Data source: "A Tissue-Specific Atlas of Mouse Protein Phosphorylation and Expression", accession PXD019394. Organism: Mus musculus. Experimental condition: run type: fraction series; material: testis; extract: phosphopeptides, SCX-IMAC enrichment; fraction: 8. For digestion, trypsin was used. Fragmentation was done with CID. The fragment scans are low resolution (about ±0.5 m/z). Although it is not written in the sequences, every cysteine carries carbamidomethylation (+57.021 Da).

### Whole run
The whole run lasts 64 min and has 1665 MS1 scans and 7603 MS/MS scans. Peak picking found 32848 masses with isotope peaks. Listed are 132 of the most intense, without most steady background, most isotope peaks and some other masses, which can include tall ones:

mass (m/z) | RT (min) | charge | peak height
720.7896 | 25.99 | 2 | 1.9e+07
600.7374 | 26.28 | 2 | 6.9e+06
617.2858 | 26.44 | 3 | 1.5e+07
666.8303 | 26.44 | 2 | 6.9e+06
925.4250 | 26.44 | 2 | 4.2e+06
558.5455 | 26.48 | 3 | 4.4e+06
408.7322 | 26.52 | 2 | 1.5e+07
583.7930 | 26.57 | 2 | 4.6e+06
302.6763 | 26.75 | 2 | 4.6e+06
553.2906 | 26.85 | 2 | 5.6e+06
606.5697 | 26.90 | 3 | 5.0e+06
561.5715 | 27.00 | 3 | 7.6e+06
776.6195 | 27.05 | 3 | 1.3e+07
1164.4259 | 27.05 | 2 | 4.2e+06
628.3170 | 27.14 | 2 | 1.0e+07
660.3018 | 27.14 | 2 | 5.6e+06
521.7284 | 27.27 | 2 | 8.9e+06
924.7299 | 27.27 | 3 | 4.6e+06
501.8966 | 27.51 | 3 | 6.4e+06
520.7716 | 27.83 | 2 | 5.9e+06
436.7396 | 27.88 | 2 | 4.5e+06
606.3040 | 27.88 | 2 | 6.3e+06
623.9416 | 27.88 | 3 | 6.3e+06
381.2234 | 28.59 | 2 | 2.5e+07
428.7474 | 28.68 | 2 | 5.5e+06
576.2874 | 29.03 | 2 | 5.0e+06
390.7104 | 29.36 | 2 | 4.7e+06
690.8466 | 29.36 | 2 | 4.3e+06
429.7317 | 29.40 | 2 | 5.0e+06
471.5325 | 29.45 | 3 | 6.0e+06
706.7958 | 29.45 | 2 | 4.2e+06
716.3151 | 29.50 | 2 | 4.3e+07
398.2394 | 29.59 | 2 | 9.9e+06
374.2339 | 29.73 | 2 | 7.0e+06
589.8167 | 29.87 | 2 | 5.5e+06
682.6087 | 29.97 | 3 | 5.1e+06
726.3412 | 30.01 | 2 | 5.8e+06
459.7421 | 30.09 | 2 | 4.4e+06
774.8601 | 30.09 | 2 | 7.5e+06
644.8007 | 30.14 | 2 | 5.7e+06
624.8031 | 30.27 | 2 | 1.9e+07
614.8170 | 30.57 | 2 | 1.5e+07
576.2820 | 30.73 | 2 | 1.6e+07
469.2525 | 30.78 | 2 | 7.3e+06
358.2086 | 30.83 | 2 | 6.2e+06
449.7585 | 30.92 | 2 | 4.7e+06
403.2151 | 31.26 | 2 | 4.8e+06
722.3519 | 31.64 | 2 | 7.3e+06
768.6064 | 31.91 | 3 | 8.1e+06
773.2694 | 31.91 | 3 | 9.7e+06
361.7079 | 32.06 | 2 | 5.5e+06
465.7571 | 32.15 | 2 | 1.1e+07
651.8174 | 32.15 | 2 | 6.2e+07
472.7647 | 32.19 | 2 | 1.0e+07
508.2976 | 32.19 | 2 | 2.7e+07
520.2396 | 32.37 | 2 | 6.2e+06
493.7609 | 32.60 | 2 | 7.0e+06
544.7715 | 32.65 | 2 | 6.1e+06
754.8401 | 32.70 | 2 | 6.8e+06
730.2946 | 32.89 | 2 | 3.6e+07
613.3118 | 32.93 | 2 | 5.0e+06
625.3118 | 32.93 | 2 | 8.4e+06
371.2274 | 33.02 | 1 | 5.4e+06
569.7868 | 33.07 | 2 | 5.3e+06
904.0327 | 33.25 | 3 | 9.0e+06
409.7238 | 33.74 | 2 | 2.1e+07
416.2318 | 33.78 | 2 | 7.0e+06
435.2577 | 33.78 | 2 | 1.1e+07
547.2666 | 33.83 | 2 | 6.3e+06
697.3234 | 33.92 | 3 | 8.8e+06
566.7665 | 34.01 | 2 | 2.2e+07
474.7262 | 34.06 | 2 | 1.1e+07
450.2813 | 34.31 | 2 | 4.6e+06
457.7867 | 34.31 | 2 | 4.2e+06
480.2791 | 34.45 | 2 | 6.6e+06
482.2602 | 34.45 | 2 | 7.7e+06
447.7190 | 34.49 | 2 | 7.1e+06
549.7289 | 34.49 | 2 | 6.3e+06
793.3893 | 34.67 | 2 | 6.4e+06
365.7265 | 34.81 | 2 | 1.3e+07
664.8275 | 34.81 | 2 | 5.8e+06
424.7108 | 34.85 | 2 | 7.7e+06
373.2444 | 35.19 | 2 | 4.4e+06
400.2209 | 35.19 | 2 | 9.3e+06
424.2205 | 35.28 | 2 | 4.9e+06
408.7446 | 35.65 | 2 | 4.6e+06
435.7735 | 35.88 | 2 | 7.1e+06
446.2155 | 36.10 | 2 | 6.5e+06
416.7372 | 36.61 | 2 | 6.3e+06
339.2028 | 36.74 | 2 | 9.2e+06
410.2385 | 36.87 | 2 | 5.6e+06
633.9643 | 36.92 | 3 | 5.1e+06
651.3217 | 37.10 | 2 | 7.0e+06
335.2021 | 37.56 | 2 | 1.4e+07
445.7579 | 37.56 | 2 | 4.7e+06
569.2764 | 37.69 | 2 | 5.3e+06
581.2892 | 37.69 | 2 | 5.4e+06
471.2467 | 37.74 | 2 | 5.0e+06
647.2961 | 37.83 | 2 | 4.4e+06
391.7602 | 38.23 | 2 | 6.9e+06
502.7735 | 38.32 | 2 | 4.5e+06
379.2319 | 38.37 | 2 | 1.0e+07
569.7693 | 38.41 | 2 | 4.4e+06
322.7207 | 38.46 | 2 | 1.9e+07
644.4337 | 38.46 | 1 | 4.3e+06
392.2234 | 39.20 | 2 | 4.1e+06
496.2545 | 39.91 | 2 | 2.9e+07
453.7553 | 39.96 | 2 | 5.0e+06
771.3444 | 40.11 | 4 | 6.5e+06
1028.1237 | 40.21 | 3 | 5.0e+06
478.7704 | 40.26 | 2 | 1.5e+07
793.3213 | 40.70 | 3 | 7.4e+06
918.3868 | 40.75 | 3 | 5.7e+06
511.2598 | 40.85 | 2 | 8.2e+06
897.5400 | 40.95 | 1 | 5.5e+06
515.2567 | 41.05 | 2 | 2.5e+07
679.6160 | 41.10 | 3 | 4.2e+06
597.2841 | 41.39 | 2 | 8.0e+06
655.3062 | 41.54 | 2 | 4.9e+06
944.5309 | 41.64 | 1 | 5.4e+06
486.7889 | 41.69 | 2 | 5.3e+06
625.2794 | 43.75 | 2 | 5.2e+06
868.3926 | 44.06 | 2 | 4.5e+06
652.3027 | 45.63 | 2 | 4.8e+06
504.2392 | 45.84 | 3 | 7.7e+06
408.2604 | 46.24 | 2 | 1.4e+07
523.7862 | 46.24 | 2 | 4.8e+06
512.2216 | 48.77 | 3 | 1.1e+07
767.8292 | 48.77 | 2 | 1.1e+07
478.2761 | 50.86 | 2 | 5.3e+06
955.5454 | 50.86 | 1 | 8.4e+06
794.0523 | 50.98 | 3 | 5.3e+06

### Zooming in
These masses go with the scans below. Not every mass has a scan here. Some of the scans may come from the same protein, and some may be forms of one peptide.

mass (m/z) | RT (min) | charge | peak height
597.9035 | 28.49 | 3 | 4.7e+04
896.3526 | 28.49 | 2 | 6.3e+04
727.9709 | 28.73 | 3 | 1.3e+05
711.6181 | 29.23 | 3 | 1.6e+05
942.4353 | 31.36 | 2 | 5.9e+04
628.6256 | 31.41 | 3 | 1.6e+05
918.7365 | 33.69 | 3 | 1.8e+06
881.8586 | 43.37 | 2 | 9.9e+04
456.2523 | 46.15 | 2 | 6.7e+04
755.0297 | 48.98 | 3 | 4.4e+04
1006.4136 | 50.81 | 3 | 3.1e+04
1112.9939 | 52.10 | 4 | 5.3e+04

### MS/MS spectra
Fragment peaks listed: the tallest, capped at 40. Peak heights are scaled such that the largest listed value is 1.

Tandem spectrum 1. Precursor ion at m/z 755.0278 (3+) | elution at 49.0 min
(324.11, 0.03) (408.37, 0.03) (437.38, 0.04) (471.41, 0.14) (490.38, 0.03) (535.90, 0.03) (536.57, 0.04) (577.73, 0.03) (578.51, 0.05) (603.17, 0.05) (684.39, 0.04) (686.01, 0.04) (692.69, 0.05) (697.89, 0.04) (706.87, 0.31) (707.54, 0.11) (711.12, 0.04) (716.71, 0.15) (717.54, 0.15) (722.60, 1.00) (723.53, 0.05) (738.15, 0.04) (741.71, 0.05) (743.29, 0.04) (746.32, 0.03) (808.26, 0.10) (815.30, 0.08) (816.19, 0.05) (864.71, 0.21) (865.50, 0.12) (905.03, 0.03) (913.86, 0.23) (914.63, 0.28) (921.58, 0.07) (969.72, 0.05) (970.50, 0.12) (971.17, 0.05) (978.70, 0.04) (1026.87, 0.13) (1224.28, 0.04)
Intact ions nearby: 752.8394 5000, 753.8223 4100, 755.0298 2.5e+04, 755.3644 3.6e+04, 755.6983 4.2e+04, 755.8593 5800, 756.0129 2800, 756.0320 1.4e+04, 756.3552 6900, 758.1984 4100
Ions assigned: b3 (324.11) | y7^2 (408.37) | b4 (437.38) | y9-H3PO4^2 (471.41) | y4 (490.38) | b5 (536.57) | y10^2 (577.73) | y12^2 (692.69) | precursor-H3PO4^3 (722.60) | y14^2 (808.26) | y15^2 or y16-H3PO4^2 (864.71) | y16-H2O^2 (905.03) | y16^2 (913.86) | y17-H3PO4^2 (921.58) | y17^2 (970.50) | y18^2 or y19-H3PO4^2 (1026.87)
Match: LPLIVIDDDDDGS(+79.97)PDLKNTK
Chance of being right: 98%

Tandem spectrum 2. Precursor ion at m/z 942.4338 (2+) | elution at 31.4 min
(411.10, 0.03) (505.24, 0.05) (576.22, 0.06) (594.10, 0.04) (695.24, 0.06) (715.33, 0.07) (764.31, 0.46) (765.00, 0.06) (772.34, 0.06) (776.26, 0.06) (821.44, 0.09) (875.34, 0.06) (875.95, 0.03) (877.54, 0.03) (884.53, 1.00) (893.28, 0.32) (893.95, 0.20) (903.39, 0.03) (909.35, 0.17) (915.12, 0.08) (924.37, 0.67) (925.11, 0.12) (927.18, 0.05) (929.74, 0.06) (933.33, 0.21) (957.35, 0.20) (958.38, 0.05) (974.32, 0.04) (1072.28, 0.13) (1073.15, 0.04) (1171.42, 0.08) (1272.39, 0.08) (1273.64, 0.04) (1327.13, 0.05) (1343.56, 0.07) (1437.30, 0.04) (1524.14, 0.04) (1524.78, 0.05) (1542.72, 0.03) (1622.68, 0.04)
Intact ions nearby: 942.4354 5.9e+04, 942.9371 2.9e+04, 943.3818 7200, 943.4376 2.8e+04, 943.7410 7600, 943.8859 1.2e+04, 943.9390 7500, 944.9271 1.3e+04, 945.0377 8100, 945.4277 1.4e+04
Ions assigned: y3 (411.10) | b6-H2O (594.10) | b7-H2O (695.24) | y14-H3PO4^2 (715.33) | y14^2 (764.31) | y7-H3PO4 (772.34) | y15^2 (821.44) | precursor-H3PO4^2 (893.28) | b9-H2O (909.35) | b9 (927.18) | precursor-H2O^2 (933.33) | y8 (957.35) | y8 iso1 (958.38) | y9-H3PO4 (974.32) | y9 (1072.28) | y9 iso1 (1073.15) | y10 (1171.42) | y11 (1272.39) | y12 (1343.56) | b15-H3PO4 (1542.72) | b15-H2O (1622.68)
Match: EINPSATVDSTETKS(+79.97)PK
Chance of being right: 70%
Other candidates: EINPSATVDS(+79.97)TETKSPK (prob. 15%)

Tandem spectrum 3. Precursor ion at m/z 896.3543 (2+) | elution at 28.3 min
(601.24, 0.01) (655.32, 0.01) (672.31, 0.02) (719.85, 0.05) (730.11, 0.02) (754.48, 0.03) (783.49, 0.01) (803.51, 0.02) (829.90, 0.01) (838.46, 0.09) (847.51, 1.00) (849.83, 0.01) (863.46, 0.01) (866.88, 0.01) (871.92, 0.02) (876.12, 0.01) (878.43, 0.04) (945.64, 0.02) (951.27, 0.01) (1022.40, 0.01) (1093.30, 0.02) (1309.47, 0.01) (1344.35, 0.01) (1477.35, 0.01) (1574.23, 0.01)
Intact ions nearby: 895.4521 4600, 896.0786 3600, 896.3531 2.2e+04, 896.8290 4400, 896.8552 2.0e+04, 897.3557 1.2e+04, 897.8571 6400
Ions assigned: b6-H3PO4 (601.24) | y13^2 (719.85) | y14-H3PO4^2 (754.48) | precursor-H3PO4^2 (847.51) | b12 (1344.35)
Match: GES(+79.97)ESEAKGEMETEAK
Chance of being right: 90%

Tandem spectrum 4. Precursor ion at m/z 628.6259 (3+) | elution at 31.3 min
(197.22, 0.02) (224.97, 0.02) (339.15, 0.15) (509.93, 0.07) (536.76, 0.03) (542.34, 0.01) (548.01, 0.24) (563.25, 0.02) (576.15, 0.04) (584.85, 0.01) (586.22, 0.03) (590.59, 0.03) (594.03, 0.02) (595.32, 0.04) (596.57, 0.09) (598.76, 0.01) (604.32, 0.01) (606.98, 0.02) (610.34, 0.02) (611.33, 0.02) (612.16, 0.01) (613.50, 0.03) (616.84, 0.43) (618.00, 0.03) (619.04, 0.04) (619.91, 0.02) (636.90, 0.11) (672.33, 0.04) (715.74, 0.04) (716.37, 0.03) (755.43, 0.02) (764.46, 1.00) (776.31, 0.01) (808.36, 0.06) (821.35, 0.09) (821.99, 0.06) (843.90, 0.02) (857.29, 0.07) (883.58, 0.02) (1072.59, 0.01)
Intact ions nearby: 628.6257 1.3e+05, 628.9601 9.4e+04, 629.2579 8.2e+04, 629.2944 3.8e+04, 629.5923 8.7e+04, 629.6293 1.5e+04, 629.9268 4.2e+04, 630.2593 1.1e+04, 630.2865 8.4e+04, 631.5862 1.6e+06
Ions assigned: b2-H2O (224.97) | b3-H2O (339.15) | y9^2 (536.76) | y5-H3PO4 (542.34) | y15^3 (548.01) | y10^2 (586.22) | b6-NH3 (595.32) | y11^2 (636.90) | y12^2 (672.33) | y14^2 (764.46) | y15^2 or b15^2 (821.35)
Match: EINPSATVDSTETKS(+79.97)PK
Chance of being right: 75%
Other candidates: EINPSATVDS(+79.97)TETKSPK (prob. 10%); EINPSATVDSTET(+79.97)KSPK (prob. 10%)

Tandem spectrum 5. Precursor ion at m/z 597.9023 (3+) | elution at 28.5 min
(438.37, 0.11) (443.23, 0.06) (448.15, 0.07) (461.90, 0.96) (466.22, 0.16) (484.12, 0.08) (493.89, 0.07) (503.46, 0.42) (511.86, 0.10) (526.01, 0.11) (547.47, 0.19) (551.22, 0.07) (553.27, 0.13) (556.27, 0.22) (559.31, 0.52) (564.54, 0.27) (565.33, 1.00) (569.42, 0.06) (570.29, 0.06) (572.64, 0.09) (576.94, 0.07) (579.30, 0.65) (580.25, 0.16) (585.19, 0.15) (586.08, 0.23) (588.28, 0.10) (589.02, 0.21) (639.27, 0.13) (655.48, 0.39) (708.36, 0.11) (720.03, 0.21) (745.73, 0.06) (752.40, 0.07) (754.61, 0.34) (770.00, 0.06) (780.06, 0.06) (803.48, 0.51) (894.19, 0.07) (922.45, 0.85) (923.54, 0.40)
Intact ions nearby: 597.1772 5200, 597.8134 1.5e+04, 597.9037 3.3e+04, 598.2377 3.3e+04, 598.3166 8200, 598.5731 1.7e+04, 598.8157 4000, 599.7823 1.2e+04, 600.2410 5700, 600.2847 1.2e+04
Ions assigned: y4 (448.15) | b10-H3PO4^2 (493.89) | y9^2 (511.86) | y10^2 (547.47) | b11-H3PO4^2 (559.31) | precursor-H3PO4^3 (565.33) | y15^3 (579.30) | y12^2 (655.48) | y6 (708.36) | y13^2 (720.03) | y14-H3PO4^2 (754.61) | y14^2 (803.48)
Match: GES(+79.97)ESEAKGEMETEAK
Chance of being right: 95%

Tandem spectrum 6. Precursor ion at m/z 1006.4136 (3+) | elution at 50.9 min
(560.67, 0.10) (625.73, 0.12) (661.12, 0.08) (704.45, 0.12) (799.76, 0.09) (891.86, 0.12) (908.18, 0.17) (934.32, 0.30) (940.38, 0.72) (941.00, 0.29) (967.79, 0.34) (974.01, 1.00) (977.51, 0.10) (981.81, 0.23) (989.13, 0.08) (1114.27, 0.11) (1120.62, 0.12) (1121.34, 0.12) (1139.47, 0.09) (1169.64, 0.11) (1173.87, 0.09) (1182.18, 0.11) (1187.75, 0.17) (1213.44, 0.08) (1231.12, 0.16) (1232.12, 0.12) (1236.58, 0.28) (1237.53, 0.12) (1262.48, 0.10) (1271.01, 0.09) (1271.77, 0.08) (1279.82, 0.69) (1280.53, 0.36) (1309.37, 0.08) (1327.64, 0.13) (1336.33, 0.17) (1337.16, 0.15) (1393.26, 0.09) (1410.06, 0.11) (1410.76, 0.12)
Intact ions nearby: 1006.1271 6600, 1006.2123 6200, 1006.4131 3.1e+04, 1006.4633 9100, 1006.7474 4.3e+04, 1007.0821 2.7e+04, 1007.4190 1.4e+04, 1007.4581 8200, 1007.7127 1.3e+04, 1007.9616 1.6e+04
Ions assigned: y11^2 or b6 (661.12) | y12^2 (704.45) | b16-H2O^2 or y23^3 (940.38) | precursor-H3PO4^3 (974.01) | y18^2 (1114.27) | y9 (1120.62) | y20-H3PO4^2 (1187.75) | y21-H3PO4^2 (1231.12) | y20^2 (1236.58) | y21^2 (1279.82) | b22^2 or b23-H3PO4^2 (1309.37) | y22-H2O^2 (1327.64) | y22^2 (1336.33) | y23^2 (1410.06)
Match: VVFLSDES(+79.97)S(+79.97)EDELSAEMTEEETPKR
Chance of being right: 45%
Other candidates: VVFLSDES(+79.97)SEDELS(+79.97)AEMTEEETPKR (prob. 25%); VVFLSDESS(+79.97)EDELS(+79.97)AEMTEEETPKR (prob. 10%)

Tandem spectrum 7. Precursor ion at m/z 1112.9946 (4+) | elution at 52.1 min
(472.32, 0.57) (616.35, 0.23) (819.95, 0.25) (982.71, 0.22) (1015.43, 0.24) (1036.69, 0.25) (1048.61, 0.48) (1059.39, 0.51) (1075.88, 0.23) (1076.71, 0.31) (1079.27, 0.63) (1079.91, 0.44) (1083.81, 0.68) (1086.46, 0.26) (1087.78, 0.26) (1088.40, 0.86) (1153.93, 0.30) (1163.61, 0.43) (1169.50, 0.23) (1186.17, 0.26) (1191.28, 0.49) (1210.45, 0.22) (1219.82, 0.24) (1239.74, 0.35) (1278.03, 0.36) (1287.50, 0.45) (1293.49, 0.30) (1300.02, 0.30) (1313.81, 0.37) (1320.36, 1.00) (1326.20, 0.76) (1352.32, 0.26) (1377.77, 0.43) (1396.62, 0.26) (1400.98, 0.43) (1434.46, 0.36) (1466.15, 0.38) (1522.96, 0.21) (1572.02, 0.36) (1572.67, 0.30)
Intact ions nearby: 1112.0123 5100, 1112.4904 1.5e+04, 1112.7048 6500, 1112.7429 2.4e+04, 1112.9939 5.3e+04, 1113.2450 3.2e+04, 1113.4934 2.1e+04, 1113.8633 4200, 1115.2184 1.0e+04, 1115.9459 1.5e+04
Ions assigned: y4 (472.32) | y6 (616.35) | b28^3 or y19^2 (1048.61) | y10 (1076.71) | b29^3 (1086.46) | precursor-H3PO4^4 (1088.40) | y22^2 (1153.93) | b33^3 (1239.74) | b34^3 (1278.03) | b36-H3PO4^3 (1293.49) | b36^3 (1326.20) | b38^3 (1396.62) | b39^3 (1434.46) | b26^2 (1466.15) | b27^2 (1522.96) | b28^2 (1572.02)
Match: NTT(+79.97)VCEISSGDETS(+79.97)DIDRPGGQKLPLIVIDDDDDGSPDLK isolated at M+2
Chance of being right: 10%
Other candidates: NT(+79.97)TVCEISSGDETS(+79.97)DIDRPGGQKLPLIVIDDDDDGSPDLK isolated at M+2 (prob. 10%); NTTVCEIS(+79.97)SGDETS(+79.97)DIDRPGGQKLPLIVIDDDDDGSPDLK isolated at M+2 (prob. 10%); NTT(+79.97)VCEIS(+79.97)SGDETSDIDRPGGQKLPLIVIDDDDDGSPDLK isolated at M+2 (prob. 5%)

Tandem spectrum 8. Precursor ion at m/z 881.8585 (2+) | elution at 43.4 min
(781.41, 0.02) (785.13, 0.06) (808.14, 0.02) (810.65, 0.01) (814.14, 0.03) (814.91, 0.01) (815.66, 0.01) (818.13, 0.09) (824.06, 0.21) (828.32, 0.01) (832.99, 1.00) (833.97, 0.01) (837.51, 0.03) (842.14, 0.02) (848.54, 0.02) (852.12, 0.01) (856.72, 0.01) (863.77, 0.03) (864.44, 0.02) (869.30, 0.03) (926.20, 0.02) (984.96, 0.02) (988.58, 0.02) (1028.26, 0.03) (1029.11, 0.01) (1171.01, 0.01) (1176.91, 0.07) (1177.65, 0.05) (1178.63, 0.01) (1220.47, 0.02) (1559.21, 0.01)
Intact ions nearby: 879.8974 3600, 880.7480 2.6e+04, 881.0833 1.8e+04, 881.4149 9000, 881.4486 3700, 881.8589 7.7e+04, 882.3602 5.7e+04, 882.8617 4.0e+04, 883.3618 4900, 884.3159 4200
Ions assigned: y14-NH3^2 (818.13) | b8-H3PO4 (828.32) | precursor-H3PO4^2 (832.99) | y7 (837.51) | b8 (926.20) | b11-H3PO4 (1220.47)
Match: (-17.03)-QS(+79.97)SSSRDDNMFQIGK
Chance of being right: 30%
Other candidates: (-17.03)-QSS(+79.97)SSRDDNMFQIGK (prob. 25%); (-17.03)-QSSS(+79.97)SRDDNMFQIGK (prob. 20%); (-17.03)-QSSSS(+79.97)RDDNMFQIGK (prob. 15%)

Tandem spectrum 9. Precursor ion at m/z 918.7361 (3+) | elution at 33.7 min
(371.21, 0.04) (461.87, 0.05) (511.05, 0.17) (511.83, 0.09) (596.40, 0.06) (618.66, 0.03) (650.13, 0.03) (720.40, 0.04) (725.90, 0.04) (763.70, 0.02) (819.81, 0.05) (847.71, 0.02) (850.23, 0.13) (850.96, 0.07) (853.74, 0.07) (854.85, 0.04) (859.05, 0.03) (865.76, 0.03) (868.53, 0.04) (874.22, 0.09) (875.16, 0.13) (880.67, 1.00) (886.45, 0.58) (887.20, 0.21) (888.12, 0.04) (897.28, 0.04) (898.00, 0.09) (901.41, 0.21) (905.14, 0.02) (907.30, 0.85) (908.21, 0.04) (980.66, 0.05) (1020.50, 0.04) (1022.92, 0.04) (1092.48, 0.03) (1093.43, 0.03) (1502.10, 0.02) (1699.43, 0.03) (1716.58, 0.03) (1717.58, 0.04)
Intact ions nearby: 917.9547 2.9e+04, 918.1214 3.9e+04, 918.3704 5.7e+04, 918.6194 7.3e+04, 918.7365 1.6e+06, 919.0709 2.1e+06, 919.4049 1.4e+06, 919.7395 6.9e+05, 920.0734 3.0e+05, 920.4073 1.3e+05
Ions assigned: y3 (371.21) | y8-H3PO4^2 (461.87) | y8^2 (511.05) | y5 (596.40) | y13-H3PO4^2 (720.40) | y12^2 (725.90) | y14^2 (819.81) | b17-H2O^2 (859.05) | precursor-H3PO4^3 (886.45) | y16^2 (897.28) | b18-H2O^2 (907.30) | y17^2 (980.66) | y8 (1020.50) | y19^2 (1092.48)
Match: EGASLLSHS(+79.97)PGTSSQSQPCS(+79.97)PKPVR
Chance of being right: 75%
Other candidates: EGASLLS(+79.97)HSPGTSSQSQPCS(+79.97)PKPVR (prob. 10%); EGAS(+79.97)LLSHSPGTSSQSQPCS(+79.97)PKPVR (prob. 5%)

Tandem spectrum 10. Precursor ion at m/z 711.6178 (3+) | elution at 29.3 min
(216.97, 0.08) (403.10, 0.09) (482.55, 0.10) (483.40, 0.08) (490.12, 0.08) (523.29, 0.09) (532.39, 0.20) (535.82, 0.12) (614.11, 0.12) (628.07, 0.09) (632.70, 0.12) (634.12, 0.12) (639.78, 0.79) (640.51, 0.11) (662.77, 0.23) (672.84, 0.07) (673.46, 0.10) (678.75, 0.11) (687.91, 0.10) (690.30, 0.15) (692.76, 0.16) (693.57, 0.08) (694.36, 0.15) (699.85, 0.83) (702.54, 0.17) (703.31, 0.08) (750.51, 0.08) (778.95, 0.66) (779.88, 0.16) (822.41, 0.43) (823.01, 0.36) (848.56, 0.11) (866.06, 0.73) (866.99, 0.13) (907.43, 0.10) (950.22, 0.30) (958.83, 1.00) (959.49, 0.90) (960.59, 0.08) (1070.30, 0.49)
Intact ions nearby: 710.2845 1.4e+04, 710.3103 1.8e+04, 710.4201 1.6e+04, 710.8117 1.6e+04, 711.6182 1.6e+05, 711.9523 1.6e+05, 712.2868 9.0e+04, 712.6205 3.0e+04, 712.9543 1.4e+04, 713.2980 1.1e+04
Ions assigned: b2 (216.97) | b3 (403.10) | b4 (490.12) | b10-H2O^2 (523.29) | b10^2 (532.39) | y10^2 (535.82) | y11^2 (614.11) | b6 (634.12) | y18^3 (639.78) | y13^2 (692.76) | y14^2 (750.51) | y15^2 (778.95) | y16^2 (822.41) | y17^2 (866.06) | b9 (907.43) | y18^2 (958.83) | y10 (1070.30)
Match: TDWSSGDASRPSSDSADS(+79.97)PK
Chance of being right: 45%
Other candidates: TDWSSGDASRPSSDS(+79.97)ADSPK (prob. 15%); TDWSSGDASRPSS(+79.97)DSADSPK (prob. 15%); TDWSSGDASRPS(+79.97)SDSADSPK (prob. 10%)

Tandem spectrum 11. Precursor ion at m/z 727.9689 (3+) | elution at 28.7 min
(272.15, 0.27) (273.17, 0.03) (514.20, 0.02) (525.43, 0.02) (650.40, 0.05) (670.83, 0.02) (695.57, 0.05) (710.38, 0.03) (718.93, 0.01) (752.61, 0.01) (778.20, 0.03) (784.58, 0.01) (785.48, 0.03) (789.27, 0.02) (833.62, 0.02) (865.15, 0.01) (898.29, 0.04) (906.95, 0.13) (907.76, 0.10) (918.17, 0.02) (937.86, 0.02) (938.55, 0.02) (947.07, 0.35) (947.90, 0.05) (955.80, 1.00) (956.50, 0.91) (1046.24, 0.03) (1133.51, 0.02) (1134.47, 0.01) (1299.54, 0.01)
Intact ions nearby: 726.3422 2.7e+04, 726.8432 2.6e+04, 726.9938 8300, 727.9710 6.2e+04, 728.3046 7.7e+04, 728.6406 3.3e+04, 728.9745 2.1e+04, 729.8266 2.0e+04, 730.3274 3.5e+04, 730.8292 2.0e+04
Ions assigned: y2 (272.15) | y9^2 (525.43) | b12-H3PO4^2 (650.40) | precursor-H3PO4^3 (695.57) | b7 (789.27) | b16^2 (898.29) | b17-H3PO4^2 (906.95) | b17-H2O^2 (947.07) | b17^2 (955.80) | b9 (1046.24) | b10 (1133.51) | b10 iso1 (1134.47) | b12-H3PO4 (1299.54)
Match: MPTQSDEEKSPS(+79.97)PTAEDPR
Chance of being right: 75%
Other candidates: MPTQSDEEKS(+79.97)PSPTAEDPR (prob. 15%)

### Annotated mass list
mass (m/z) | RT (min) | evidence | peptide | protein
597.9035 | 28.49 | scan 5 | GES(+79.97)ESEAKGEMETEAK | Gcna
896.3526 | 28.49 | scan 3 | GES(+79.97)ESEAKGEMETEAK | Gcna
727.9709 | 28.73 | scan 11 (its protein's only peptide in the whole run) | MPTQSDEEKSPS(+79.97)PTAEDPR (site uncertain) | Mta3 (rests on one peptide)
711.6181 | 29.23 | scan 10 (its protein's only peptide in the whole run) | TDWSSGDASRPSSDSADS(+79.97)PK (site uncertain) | Arhgef12 (rests on one peptide)
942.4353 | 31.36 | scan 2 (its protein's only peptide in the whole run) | EINPSATVDSTETKS(+79.97)PK (site uncertain) | Nek1 (rests on one peptide)
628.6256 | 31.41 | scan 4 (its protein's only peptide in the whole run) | EINPSATVDSTETKS(+79.97)PK (site uncertain) | Nek1 (rests on one peptide)
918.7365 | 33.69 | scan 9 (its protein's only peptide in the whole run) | EGASLLSHS(+79.97)PGTSSQSQPCS(+79.97)PKPVR (site uncertain) | Pcif1 (rests on one peptide)
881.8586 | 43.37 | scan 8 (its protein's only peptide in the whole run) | (-17.03)-QS(+79.97)SSSRDDNMFQIGK (site uncertain) | Sub1 (rests on one peptide)
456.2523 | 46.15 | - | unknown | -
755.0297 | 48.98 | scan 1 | LPLIVIDDDDDGS(+79.97)PDLKNTK | Gcna
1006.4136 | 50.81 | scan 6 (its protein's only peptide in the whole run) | VVFLSDES(+79.97)S(+79.97)EDELSAEMTEEETPKR (site uncertain) | Ncapd2 (rests on one peptide)
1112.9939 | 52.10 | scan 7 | NTT(+79.97)VCEISSGDETS(+79.97)DIDRPGGQKLPLIVIDDDDDGSPDLK isolated at M+2 (only a guess) | Gcna, if the peptide is right

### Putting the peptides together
- Scans 1, 3 and 5: 2 peptides of Germ cell nuclear acidic protein (Gcna, A0A1D9BZF0). These scans cover residues 106-125 and 207-222 of its 507 residues. Scan 7 may belong here too.